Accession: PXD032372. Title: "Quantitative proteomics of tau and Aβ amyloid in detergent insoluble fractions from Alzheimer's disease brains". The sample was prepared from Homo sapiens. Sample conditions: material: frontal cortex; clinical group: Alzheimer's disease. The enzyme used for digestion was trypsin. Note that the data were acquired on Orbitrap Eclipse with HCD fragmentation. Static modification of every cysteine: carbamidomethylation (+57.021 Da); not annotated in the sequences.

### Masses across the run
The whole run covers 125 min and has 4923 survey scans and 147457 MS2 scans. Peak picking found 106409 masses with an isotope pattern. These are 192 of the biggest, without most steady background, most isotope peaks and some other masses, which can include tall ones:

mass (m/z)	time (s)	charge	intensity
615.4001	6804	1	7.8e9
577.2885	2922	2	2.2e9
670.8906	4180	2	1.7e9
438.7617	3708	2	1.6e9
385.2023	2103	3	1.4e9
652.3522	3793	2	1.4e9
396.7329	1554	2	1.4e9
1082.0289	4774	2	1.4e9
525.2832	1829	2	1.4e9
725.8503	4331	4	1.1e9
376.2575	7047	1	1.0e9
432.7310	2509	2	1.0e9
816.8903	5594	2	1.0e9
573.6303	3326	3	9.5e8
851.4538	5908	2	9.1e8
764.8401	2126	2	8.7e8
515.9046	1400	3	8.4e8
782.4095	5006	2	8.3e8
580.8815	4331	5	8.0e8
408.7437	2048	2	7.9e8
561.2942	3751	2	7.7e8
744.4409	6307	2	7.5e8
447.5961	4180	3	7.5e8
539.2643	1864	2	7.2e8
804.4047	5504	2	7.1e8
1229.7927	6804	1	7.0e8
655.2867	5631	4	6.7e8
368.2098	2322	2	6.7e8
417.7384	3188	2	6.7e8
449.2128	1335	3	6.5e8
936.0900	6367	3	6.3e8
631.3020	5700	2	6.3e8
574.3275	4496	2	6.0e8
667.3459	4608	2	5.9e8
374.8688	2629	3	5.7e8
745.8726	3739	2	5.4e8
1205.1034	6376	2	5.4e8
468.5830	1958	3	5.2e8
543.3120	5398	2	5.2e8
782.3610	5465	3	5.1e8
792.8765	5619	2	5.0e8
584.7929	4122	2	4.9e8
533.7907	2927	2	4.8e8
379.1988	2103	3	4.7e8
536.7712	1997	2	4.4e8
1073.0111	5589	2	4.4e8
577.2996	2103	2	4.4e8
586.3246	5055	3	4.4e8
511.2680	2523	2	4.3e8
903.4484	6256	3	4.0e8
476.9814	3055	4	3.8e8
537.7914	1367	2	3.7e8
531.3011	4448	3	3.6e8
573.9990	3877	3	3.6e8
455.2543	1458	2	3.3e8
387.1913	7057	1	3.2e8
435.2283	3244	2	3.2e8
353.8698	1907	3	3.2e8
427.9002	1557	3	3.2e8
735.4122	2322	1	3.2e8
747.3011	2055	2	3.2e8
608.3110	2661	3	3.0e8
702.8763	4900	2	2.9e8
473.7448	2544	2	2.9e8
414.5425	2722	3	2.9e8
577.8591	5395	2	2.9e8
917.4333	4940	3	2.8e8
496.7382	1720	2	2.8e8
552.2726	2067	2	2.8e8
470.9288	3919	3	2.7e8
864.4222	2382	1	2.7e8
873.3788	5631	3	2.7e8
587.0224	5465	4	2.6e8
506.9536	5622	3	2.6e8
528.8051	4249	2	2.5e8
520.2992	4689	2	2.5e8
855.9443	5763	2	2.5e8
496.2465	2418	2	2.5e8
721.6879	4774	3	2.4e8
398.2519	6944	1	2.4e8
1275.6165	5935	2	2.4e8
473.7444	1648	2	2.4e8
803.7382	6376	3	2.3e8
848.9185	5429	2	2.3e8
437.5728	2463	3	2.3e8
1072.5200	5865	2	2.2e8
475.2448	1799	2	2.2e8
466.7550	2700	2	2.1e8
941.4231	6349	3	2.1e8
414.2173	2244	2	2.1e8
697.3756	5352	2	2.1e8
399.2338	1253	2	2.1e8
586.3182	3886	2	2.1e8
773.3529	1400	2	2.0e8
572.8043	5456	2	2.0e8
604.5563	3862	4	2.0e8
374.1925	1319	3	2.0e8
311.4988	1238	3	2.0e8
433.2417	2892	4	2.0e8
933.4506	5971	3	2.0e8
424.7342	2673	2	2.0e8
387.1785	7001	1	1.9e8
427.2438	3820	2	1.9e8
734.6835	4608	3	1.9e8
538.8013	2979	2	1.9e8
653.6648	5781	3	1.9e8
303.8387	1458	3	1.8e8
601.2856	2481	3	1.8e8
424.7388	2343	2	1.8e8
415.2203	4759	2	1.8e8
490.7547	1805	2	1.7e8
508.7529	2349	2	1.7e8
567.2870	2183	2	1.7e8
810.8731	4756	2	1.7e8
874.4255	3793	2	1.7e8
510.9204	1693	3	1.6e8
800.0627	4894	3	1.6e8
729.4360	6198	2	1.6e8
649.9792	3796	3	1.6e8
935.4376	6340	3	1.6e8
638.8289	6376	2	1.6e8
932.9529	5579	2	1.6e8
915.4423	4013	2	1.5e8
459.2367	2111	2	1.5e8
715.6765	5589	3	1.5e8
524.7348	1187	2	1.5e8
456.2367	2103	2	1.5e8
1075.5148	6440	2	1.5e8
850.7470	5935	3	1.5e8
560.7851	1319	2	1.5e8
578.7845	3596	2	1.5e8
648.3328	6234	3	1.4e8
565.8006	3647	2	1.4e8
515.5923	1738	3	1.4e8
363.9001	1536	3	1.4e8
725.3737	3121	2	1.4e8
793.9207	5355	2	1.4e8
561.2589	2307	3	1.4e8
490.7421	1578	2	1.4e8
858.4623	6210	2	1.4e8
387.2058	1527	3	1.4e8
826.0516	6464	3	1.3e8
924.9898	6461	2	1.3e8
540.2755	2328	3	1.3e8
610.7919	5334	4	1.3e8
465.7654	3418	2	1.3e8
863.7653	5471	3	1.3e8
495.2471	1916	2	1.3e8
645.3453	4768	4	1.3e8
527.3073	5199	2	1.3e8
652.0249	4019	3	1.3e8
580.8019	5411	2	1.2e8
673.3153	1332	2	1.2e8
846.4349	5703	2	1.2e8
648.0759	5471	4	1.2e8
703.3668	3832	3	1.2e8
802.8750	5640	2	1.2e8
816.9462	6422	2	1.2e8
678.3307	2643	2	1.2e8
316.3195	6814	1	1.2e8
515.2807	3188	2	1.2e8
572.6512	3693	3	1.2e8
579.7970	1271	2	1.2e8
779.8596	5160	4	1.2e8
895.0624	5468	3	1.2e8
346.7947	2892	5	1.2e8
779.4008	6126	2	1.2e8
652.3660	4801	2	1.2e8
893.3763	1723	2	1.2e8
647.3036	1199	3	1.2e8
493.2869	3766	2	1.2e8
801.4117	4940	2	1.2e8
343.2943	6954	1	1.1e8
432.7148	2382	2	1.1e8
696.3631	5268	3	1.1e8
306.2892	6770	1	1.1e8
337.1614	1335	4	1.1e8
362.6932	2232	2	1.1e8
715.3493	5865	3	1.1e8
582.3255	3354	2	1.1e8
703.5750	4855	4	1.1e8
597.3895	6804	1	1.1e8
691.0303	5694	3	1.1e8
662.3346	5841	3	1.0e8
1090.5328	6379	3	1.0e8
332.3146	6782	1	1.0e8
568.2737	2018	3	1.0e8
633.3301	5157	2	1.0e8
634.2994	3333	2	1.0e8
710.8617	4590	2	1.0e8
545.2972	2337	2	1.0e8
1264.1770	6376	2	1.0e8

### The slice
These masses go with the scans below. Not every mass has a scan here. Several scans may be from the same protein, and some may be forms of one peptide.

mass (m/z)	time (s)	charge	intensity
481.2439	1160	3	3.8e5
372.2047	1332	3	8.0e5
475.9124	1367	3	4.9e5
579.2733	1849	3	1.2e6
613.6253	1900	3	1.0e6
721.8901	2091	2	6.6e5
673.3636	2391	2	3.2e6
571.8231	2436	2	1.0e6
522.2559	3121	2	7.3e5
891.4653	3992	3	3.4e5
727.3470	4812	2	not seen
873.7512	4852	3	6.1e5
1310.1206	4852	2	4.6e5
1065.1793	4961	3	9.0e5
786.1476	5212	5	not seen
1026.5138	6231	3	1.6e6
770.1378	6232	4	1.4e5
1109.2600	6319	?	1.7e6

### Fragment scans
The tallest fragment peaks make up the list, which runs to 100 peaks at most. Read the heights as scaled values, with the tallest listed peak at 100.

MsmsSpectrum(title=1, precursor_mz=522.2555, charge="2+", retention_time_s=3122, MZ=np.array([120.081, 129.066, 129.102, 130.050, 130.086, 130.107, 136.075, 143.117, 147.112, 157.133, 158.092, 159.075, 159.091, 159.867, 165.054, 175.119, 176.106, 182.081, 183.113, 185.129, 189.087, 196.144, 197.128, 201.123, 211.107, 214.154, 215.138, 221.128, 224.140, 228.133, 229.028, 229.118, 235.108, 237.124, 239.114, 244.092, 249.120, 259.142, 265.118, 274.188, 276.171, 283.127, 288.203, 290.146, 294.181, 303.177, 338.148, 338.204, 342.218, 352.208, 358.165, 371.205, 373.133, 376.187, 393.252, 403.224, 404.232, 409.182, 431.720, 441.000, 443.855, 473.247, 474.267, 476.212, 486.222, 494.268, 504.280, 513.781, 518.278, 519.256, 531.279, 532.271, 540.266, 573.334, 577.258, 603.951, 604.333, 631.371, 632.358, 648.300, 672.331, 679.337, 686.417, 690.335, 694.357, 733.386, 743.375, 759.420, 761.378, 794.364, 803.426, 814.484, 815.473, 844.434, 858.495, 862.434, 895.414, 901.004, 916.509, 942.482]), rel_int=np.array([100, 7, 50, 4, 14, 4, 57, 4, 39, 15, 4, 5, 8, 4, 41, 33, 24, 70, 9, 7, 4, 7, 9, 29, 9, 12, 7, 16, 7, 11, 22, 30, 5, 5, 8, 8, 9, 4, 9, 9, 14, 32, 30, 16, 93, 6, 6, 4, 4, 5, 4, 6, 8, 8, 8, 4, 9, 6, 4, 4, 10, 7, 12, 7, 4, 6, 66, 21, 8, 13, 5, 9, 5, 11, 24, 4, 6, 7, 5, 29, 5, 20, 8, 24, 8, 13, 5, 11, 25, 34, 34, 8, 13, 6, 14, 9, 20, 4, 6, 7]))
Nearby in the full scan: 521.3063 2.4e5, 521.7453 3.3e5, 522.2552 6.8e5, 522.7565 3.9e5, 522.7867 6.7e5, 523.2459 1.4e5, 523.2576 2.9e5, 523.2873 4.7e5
Putative peptide: KFQDEITY
Posterior probability: 0.99
Protein: Protein bassoon (BSN, Q9UPA5)
Explained peaks: 120.081 (Imm-F); 136.075 (Imm-Y); 182.081 (y1); 259.142 (b2-NH3); 265.118 (y2-H2O); 276.171 (b2); 283.127 (y2); 373.133 (int QDE); 404.232 (b3); 431.720 (b7++); 486.222 (int QDEI); 519.256 (b4); 648.300 (b5); 733.386 (a6); 743.375 (b6-H2O); 761.378 (b6); 844.434 (b7-H2O); 862.434 (b7)

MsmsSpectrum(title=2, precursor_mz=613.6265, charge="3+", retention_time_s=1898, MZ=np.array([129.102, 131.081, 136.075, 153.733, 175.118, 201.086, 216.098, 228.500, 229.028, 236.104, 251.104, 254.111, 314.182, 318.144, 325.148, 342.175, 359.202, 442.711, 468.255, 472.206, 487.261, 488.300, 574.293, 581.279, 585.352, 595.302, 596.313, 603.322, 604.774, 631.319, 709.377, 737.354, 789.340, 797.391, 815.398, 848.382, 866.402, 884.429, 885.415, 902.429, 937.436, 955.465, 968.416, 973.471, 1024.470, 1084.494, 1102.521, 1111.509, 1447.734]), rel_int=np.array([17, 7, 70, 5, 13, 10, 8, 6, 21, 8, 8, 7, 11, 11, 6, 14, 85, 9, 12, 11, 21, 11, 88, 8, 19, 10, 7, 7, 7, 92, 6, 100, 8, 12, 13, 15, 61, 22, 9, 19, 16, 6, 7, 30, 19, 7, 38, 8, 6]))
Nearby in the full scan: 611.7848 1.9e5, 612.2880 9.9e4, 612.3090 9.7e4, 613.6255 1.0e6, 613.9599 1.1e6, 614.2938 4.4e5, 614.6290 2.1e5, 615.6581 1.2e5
Putative peptide: KGQPGYPSSAEYSQPSR
Posterior probability: 0.99
Protein: Protein bassoon (BSN, Q9UPA5)
Explained peaks: 136.075 (Imm-Y); 175.118 (y1); 201.086 (int AE); 216.098 (int SQ); 251.104 (int YS); 314.182 (b3); 318.144 (int PGY); 342.175 (y3-NH3); 359.202 (y3); 442.711 (b9-H2O++); 468.255 (b5); 487.261 (y4); 574.293 (y5); 603.322 (a6); 604.774 (y11++); 631.319 (b6); 737.354 (y6); 797.391 (b8-H2O); 815.398 (b8); 848.382 (y7-H2O); 866.402 (y7); 884.429 (b9-H2O); 885.415 (b9-NH3); 902.429 (b9); 937.436 (y8); 955.465 (b10-H2O); 973.471 (b10); 1024.470 (y9); 1084.494 (b11-H2O); 1102.521 (b11); 1111.509 (y10)

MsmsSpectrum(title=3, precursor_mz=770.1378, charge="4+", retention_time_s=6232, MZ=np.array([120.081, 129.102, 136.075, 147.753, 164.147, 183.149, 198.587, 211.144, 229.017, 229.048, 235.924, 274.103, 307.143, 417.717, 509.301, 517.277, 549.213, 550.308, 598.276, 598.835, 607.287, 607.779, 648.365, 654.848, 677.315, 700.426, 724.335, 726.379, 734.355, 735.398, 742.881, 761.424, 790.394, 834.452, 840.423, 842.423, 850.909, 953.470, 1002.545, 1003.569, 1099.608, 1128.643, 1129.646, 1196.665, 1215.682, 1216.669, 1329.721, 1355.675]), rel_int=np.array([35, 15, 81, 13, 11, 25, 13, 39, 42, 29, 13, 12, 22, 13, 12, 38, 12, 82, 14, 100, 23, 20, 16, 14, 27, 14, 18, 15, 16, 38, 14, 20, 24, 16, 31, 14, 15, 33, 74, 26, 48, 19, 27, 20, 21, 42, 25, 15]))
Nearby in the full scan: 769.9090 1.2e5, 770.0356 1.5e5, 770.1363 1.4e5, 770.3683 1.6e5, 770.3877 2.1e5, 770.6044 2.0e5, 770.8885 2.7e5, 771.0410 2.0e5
Putative peptide: FSPIEEAKDVESDLASYPPPAVSSSLVSR
Posterior probability: 0.90
Protein: Protein bassoon (BSN, Q9UPA5)
Explained peaks: 120.081 (Imm-F); 136.075 (Imm-Y); 183.149 (int PI-CO); 211.144 (int PI); 550.308 (y11++); 598.835 (y12++); 648.365 (y6); 724.335 (b13++); 735.398 (y7); 850.909 (b16-H2O++); 1099.608 (y11); 1196.665 (y12)

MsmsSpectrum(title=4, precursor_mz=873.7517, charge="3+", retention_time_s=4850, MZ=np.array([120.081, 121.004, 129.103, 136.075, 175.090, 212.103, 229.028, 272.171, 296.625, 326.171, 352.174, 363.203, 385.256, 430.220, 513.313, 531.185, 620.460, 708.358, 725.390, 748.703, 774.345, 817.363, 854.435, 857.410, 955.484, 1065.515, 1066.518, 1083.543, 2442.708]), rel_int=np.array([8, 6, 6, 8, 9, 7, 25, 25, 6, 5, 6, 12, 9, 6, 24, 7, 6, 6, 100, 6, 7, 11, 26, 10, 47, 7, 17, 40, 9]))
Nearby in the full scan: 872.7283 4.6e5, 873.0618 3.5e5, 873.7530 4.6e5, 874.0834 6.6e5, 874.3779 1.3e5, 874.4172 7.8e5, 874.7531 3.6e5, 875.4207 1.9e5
Putative peptide: AMSSVGIQTISDCSVQTEPDQLPR
Posterior probability: 0.90
Protein: Protein bassoon (BSN, Q9UPA5)
Explained peaks: 175.090 (a2); 272.171 (y2); 363.203 (y6++); 385.256 (y3); 513.313 (y4); 725.390 (y6); 854.435 (y7); 857.410 (b9-H2O); 955.484 (y8); 1066.518 (y9-NH3); 1083.543 (y9)

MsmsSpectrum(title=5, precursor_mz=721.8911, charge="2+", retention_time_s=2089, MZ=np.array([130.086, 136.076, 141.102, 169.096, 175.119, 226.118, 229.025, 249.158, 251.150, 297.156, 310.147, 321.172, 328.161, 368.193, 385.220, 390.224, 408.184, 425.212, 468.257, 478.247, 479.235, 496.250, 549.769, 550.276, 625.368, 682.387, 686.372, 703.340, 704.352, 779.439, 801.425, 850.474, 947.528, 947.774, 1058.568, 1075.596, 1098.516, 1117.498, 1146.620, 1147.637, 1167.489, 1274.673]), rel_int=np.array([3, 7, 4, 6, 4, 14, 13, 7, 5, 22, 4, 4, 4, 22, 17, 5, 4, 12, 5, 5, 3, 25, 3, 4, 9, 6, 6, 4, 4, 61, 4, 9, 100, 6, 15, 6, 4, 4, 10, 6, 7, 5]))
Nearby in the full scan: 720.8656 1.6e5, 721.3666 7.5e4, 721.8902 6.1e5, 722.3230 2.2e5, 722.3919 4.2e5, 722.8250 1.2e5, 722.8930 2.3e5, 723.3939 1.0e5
Putative peptide: APQAQPAPGPGPAGVK
Posterior probability: 0.99
Protein: Protein bassoon (BSN, Q9UPA5)
Explained peaks: 130.086 (y1-NH3); 141.102 (a2); 169.096 (b2); 226.118 (int PQ); 297.156 (b3); 328.161 (int QAQ); 368.193 (b4); 390.224 (y9++); 425.212 (int PQAQ); 468.257 (a5); 478.247 (b5-H2O); 496.250 (b5); 625.368 (y7); 682.387 (y8); 686.372 (y15++); 779.439 (y9); 850.474 (y10); 947.528 (y11); 1058.568 (y12-NH3); 1075.596 (y12); 1146.620 (y13); 1274.673 (y14)

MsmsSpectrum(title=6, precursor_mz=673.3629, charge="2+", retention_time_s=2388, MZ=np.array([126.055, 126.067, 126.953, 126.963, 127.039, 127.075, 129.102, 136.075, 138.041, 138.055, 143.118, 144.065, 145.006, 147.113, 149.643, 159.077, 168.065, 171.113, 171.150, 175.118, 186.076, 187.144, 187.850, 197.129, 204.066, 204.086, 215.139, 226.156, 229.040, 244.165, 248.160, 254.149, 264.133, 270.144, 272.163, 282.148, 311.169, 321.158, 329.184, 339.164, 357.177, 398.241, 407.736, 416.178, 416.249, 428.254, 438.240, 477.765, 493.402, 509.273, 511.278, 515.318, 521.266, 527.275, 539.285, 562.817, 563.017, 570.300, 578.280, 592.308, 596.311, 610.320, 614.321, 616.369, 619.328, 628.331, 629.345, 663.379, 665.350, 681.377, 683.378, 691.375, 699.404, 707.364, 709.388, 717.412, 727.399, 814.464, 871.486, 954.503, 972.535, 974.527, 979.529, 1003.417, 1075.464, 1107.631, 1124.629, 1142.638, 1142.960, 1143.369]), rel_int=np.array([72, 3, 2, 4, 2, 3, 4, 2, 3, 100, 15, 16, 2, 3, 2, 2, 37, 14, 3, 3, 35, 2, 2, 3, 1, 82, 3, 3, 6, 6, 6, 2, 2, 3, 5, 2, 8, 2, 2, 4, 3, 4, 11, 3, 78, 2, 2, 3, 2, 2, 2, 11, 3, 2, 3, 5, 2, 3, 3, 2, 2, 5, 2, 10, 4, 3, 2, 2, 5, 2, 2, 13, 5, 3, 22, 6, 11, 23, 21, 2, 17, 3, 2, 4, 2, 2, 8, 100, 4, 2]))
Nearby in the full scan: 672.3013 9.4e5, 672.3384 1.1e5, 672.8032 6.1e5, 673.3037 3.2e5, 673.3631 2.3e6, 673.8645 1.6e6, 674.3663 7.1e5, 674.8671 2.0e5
Putative peptide: GLTGPTTVPATK, carrying O-linked sugar of composition HexNAc1 (+203.079 Da) at an undetermined site
Posterior probability: 0.90
Protein: Protein bassoon (BSN, Q9UPA5)
Explained peaks: 129.102 (y1-H2O); 138.055 (ox HexNAc fragment); 143.118 (a2); 144.065 (ox HexNAc fragment); 147.113 (y1); 159.077 (int TG); 168.065 (ox HexNAc-2H2O); 171.113 (b2); 186.076 (ox HexNAc-H2O); 187.144 (int LT-CO); 197.129 (int VP); 204.086 (ox HexNAc); 215.139 (int LT); 244.165 (a3); 248.160 (y2); 254.149 (b3-H2O); 270.144 (int PAT); 272.163 (b3); 311.169 (b4-H2O); 329.184 (b4); 357.177 (int TGPT); 398.241 (y4-H2O); 407.736 (y8++); 416.249 (y4); 477.765 (y10-H2O++); 509.273 (b6-H2O); 515.318 (y5); 527.275 (b6); 610.320 (b7-H2O); 616.369 (y6); 628.331 (b7); 699.404 (y7-H2O); 709.388 (b8-H2O); 717.412 (y7); 727.399 (b8); 814.464 (y8); 871.486 (y9); 972.535 (y10); 1142.638 (Y0)

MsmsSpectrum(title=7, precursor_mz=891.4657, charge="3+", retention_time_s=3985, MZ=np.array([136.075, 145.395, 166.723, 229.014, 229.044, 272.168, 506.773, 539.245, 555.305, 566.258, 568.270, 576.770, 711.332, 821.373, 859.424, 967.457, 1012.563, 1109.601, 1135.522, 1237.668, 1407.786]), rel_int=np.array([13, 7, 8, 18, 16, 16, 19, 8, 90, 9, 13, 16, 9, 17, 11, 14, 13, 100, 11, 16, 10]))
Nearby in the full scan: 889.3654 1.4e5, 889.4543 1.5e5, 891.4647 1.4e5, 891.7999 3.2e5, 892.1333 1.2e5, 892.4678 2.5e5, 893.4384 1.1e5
Putative peptide: QPQTQQQQQGLGLQPPQQALTQAR
Posterior probability: 0.90
Protein: Protein bassoon (BSN, Q9UPA5)
Explained peaks: 506.773 (y9++); 555.305 (y10++); 566.258 (b5-NH3); 711.332 (b6); 967.457 (b8); 1012.563 (y9); 1109.601 (y10); 1135.522 (b10-NH3); 1237.668 (y11); 1407.786 (y13)

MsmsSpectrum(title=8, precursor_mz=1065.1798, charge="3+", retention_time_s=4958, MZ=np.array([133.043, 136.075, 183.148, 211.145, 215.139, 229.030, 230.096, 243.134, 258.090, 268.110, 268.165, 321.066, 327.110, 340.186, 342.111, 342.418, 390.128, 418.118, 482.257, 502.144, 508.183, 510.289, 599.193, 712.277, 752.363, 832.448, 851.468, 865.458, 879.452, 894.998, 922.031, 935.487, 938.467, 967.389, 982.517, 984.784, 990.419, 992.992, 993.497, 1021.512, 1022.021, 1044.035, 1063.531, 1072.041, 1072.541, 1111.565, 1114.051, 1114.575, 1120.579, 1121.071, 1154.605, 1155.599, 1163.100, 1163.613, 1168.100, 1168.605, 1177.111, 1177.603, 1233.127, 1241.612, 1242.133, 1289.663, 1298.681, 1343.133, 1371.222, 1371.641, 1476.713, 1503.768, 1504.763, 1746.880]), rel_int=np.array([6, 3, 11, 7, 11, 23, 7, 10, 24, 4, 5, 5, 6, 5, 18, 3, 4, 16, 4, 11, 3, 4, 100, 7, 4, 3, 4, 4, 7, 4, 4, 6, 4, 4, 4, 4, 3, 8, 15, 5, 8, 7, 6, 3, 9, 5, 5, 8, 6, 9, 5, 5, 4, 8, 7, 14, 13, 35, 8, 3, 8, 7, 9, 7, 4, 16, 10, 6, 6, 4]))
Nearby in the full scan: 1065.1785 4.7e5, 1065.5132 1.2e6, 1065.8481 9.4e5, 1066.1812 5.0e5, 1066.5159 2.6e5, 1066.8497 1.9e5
Putative peptide: LEPLGPGSSGRPGKEPGEPGVLDGPTLPCCY
Posterior probability: 0.90
Protein: Protein bassoon (BSN, Q9UPA5)
Explained peaks: 133.043 (Imm-C(cam)); 136.075 (Imm-Y); 215.139 (a2); 243.134 (b2); 268.165 (int PLG); 340.186 (b3); 342.111 (y2); 418.118 (int PCC); 482.257 (int PGVLD); 502.144 (y3); 510.289 (b5); 599.193 (y4); 712.277 (y5); 967.389 (y8); 1114.051 (b23++); 1233.127 (b26-NH3++); 1241.612 (b26++); 1289.663 (b27-NH3++)

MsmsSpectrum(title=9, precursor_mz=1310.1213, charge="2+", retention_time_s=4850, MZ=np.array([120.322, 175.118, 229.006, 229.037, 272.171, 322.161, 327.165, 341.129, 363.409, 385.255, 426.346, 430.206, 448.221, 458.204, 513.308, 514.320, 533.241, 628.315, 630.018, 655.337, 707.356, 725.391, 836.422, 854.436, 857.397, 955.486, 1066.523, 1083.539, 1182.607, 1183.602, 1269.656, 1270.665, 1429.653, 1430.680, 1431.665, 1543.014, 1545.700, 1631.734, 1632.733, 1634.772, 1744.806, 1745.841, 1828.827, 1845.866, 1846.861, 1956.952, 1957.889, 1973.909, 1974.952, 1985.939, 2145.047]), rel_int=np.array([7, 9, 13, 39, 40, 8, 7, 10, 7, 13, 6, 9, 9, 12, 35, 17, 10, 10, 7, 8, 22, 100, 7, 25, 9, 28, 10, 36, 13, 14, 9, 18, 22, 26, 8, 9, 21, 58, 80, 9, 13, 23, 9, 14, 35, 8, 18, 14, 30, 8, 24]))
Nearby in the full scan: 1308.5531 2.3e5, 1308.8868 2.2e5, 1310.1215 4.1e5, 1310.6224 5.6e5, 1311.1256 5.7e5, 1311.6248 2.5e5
The same neutral mass as scan 4, in a different charge state and at about the same time. The peaks in common include that scan's y2, y3, y4, y6, y7, y8 and y9.
Putative peptide: AMSSVGIQTISDCSVQTEPDQLPR
Posterior probability: 0.99
Protein: Protein bassoon (BSN, Q9UPA5)
Explained peaks: 175.118 (y1); 272.171 (y2); 385.255 (y3); 458.204 (b5-H2O); 513.308 (y4); 533.241 (b6); 628.315 (b7-H2O); 725.391 (y6); 836.422 (y7-H2O); 854.436 (y7); 955.486 (y8); 1066.523 (y9-NH3); 1083.539 (y9); 1182.607 (y10); 1183.602 (y10 isotope); 1269.656 (y11); 1429.653 (y12); 1631.734 (y14); 1632.733 (y14 isotope); 1744.806 (y15); 1828.827 (y16-NH3); 1845.866 (y16); 1973.909 (y17)

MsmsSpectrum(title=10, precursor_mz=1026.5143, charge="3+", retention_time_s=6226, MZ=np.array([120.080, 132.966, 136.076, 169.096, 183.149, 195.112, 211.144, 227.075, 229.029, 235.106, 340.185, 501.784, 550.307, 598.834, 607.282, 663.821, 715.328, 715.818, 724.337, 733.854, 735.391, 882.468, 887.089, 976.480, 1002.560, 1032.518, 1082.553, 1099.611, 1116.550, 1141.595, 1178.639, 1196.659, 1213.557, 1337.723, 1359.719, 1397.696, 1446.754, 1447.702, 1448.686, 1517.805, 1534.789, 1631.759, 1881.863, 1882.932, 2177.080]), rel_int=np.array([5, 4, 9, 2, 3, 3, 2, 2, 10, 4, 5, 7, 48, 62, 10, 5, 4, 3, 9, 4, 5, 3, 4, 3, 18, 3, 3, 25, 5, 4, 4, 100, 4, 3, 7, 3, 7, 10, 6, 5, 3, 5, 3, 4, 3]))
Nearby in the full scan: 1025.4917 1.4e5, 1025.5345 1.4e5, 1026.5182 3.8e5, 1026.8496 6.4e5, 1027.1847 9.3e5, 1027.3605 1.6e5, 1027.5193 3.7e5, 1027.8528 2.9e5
The same neutral mass as scan 3, in a different charge state and at about the same time. Recurring here: that scan's b13++, y7, y11, y11++, y12 and y12++.
Putative peptide: FSPIEEAKDVESDLASYPPPAVSSSLVSR
Posterior probability: 0.90
Protein: Protein bassoon (BSN, Q9UPA5)
Explained peaks: 120.080 (Imm-F); 136.076 (Imm-Y); 169.096 (int PA); 183.149 (int PI-CO); 195.112 (int PP); 211.144 (int PI); 235.106 (b2); 340.185 (int PIE); 501.784 (y10++); 550.307 (y11++); 598.834 (y12++); 715.328 (b13-H2O++); 715.818 (b13-NH3++); 724.337 (b13++); 735.391 (y7); 1002.560 (y10); 1099.611 (y11); 1116.550 (b10); 1178.639 (y12-H2O); 1196.659 (y12); 1359.719 (y13); 1446.754 (y14); 1517.805 (y15); 1631.759 (b15); 1881.863 (b17)

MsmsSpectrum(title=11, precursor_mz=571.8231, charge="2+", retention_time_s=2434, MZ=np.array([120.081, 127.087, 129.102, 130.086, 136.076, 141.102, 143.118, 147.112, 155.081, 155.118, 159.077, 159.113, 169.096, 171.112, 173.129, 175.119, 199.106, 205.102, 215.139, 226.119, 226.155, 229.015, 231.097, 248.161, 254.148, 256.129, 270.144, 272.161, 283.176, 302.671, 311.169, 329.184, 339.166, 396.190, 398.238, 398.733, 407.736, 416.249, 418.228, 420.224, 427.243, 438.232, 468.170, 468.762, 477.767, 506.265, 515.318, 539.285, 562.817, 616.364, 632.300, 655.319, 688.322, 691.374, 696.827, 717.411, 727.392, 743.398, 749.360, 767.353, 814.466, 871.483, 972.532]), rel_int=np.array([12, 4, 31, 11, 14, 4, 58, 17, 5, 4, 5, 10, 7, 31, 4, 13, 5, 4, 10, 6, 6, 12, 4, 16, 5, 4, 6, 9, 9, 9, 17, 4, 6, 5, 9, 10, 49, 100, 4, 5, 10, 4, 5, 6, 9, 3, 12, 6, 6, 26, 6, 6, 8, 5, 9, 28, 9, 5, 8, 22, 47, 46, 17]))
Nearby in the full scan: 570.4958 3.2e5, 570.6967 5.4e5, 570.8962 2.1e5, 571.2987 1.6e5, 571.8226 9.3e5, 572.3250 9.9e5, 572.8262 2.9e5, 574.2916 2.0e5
Putative peptide: GLTGPTTVPATK
Posterior probability: 0.99
Protein: Protein bassoon (BSN, Q9UPA5)
Explained peaks: 127.087 (int GP-CO); 129.102 (y1-H2O); 130.086 (y1-NH3); 141.102 (int PA-CO); 143.118 (a2); 147.112 (y1); 155.081 (int GP); 159.077 (int TG); 169.096 (int PA); 171.112 (b2); 199.106 (int PT); 215.139 (int LT); 248.161 (y2); 254.148 (b3-H2O); 256.129 (int TGP); 270.144 (int PAT); 272.161 (b3); 311.169 (b4-H2O); 329.184 (b4); 398.238 (y4-H2O); 398.733 (y8-H2O++); 407.736 (y8++); 416.249 (y4); 427.243 (y9-H2O++); 477.767 (y10-H2O++); 515.318 (y5); 562.817 (precursor-H2O++); 616.364 (y6); 717.411 (y7); 727.392 (b8); 814.466 (y8); 871.483 (y9); 972.532 (y10)

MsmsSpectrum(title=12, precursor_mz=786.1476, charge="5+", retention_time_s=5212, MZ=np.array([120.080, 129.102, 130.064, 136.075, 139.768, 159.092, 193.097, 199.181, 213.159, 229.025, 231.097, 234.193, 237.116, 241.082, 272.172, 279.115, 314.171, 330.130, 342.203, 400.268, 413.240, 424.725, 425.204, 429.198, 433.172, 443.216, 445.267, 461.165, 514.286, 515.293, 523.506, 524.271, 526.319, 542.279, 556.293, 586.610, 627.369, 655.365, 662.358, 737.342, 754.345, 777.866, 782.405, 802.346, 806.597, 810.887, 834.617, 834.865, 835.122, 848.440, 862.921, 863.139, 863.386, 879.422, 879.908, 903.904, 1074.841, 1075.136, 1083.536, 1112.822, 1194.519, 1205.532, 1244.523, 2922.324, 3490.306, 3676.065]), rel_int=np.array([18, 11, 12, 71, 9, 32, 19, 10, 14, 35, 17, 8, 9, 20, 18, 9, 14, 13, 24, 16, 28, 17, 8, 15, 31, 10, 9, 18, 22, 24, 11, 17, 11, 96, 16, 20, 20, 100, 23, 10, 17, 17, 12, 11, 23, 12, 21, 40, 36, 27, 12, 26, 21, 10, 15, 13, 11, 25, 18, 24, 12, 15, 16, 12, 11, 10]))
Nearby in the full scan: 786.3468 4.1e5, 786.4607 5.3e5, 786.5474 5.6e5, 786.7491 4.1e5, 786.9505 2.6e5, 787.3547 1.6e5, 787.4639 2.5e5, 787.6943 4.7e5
Putative peptide: EEGYILDDSHCVVSDSEAYHLGQEETDWFDKPR
Posterior probability: 0.90
Protein: Protein bassoon (BSN, Q9UPA5)
Explained peaks: 120.080 (Imm-F); 136.075 (Imm-Y); 159.092 (Imm-W); 231.097 (a2); 241.082 (b2-H2O); 272.172 (y2); 342.203 (int ILD); 400.268 (y3); 424.725 (y6++); 461.165 (b4-H2O); 515.293 (y4); 586.610 (y14+++); 662.358 (y5); 754.345 (y12++); 810.887 (y13++); 848.440 (y6); 879.422 (y14++); 1205.532 (y20++)

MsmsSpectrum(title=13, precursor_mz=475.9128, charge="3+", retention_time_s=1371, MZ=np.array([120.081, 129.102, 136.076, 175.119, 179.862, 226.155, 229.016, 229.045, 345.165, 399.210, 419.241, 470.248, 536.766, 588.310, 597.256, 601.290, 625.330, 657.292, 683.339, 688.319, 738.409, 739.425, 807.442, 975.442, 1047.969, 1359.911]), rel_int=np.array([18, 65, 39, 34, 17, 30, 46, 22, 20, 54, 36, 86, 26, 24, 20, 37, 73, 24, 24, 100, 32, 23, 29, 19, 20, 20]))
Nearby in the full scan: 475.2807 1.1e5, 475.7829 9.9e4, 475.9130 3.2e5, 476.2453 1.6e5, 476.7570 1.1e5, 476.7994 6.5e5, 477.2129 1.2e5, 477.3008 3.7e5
Putative peptide: AGPKPSSLSMAHSR
Posterior probability: 0.99
Protein: Protein bassoon (BSN, Q9UPA5)
Explained peaks: 175.119 (y1); 226.155 (int PK); 399.210 (y3); 470.248 (y4); 536.766 (y10++); 601.290 (y5); 625.330 (b7); 688.319 (y6); 738.409 (b8); 807.442 (b9-H2O)

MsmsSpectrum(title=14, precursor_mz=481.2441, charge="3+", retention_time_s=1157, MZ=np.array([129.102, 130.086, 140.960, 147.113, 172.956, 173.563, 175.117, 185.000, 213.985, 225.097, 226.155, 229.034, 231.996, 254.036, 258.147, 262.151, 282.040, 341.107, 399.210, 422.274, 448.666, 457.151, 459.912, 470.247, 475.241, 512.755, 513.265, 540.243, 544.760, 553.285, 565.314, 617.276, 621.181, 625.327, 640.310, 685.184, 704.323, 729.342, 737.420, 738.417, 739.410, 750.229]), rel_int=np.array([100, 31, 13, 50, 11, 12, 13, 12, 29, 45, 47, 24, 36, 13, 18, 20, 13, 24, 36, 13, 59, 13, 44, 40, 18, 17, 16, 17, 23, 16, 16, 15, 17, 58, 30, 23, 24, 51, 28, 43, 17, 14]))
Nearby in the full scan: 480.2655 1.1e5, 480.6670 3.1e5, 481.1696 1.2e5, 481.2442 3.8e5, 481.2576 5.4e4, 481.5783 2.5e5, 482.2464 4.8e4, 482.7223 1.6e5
Compared with scan 13, this peptide measures about 15.99 Da heavier. Recurring here: that scan's b7, b8, y1, y3 and y4. Moved by the same mass, divided by the ion's charge: scan 13's y5 to 617.276, y6 to 704.323, y10++ to 544.760.
Putative peptide: AGPKPSSLSM[Oxidation]AHSR
Posterior probability: 0.99
Protein: Protein bassoon (BSN, Q9UPA5)
Explained peaks: 175.117 (y1); 262.151 (y2); 399.210 (y3); 459.912 (precursor-CH4SO+++); 470.247 (y4); 475.241 (precursor-H2O+++); 513.265 (b11-H2O++); 544.760 (y10++); 553.285 (y5-CH4SO); 617.276 (y5); 625.327 (b7); 704.323 (y6); 738.417 (b8)

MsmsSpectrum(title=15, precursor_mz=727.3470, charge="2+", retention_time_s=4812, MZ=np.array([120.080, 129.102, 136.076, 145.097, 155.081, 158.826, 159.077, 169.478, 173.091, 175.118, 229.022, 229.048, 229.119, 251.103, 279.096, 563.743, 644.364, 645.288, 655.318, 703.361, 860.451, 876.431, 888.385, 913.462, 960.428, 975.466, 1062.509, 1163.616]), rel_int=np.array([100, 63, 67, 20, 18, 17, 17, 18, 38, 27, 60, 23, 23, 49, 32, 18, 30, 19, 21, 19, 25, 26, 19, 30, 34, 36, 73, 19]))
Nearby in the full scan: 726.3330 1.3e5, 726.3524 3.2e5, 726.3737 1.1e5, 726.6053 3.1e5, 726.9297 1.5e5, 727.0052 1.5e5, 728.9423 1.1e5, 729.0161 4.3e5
Putative peptide: DYLSDSELN[Deamidated]QLR
Posterior probability: 0.70
Other possibilities: DYLSDSELNQ[Deamidated]LR [0.15]
Too few site-determining ions to place the modification firmly.
Protein: Protein bassoon (BSN, Q9UPA5)
Explained peaks for the first candidate: 136.076 (Imm-Y); 175.118 (y1); 251.103 (a2); 279.096 (b2); 644.364 (y5); 860.451 (y7); 975.466 (y8); 1062.509 (y9)

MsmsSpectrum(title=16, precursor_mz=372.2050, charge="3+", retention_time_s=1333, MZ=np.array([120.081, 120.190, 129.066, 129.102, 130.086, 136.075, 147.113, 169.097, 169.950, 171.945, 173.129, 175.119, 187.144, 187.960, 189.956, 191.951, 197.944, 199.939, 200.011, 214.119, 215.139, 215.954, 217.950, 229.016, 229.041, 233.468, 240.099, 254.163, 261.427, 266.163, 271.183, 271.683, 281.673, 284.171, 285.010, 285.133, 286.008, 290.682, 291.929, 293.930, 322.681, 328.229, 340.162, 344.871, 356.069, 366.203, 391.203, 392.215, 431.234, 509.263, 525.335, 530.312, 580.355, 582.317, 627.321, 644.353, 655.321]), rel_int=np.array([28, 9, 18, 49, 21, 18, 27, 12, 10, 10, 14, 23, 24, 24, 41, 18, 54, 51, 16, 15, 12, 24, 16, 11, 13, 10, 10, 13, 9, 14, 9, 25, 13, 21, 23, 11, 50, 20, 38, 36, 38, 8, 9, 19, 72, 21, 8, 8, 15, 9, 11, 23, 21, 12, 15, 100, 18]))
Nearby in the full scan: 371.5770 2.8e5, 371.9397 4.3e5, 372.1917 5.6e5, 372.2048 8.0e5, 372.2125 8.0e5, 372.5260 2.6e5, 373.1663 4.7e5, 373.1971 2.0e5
Putative peptide: QQTLPRPM[Oxidation]K
Posterior probability: 0.90
Protein: Protein bassoon (BSN, Q9UPA5)
Explained peaks: 129.102 (y1-H2O); 130.086 (y1-NH3); 147.113 (y1); 240.099 (b2-NH3); 290.682 (y5-CH4SO++); 322.681 (y5++); 340.162 (b3-H2O); 366.203 (precursor-H2O+++); 391.203 (y3); 580.355 (y5-CH4SO); 627.321 (y5-NH3); 644.353 (y5)

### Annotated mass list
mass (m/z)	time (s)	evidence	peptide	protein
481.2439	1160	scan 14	AGPKPSSLSM[Oxidation]AHSR	BSN
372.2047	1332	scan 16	QQTLPRPM[Oxidation]K	BSN
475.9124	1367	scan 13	AGPKPSSLSMAHSR	BSN
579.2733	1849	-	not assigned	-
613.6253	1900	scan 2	KGQPGYPSSAEYSQPSR	BSN
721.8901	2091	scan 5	APQAQPAPGPGPAGVK	BSN
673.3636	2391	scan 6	GLTGPTTVPATK with O-linked sugar of composition HexNAc1 (+203.079 Da); the site is not settled	BSN
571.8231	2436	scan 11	GLTGPTTVPATK	BSN
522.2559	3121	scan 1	KFQDEITY	BSN
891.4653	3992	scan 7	QPQTQQQQQGLGLQPPQQALTQAR	BSN
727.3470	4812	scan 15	DYLSDSELN[Deamidated]QLR (site uncertain)	BSN
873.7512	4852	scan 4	AMSSVGIQTISDCSVQTEPDQLPR	BSN
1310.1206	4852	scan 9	AMSSVGIQTISDCSVQTEPDQLPR	BSN
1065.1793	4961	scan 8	LEPLGPGSSGRPGKEPGEPGVLDGPTLPCCY	BSN
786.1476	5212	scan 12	EEGYILDDSHCVVSDSEAYHLGQEETDWFDKPR	BSN
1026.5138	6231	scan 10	FSPIEEAKDVESDLASYPPPAVSSSLVSR	BSN
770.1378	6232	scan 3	FSPIEEAKDVESDLASYPPPAVSSSLVSR	BSN
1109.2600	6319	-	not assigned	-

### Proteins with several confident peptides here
- Scans 1, 2, 3, 4, 5, 6, 7, 8, 9, 10, 11, 12, 13, 14, 15 and 16: 12 peptides of Protein bassoon (BSN, Q9UPA5). These scans cover residues 2660-2683, 2836-2844, 2926-2937, 3010-3021, 3254-3284, 3372-3400, 3403-3410, 3479-3492, 3556-3588, 3694-3710, 3775-3798 and 3857-3872 of its 3926 residues.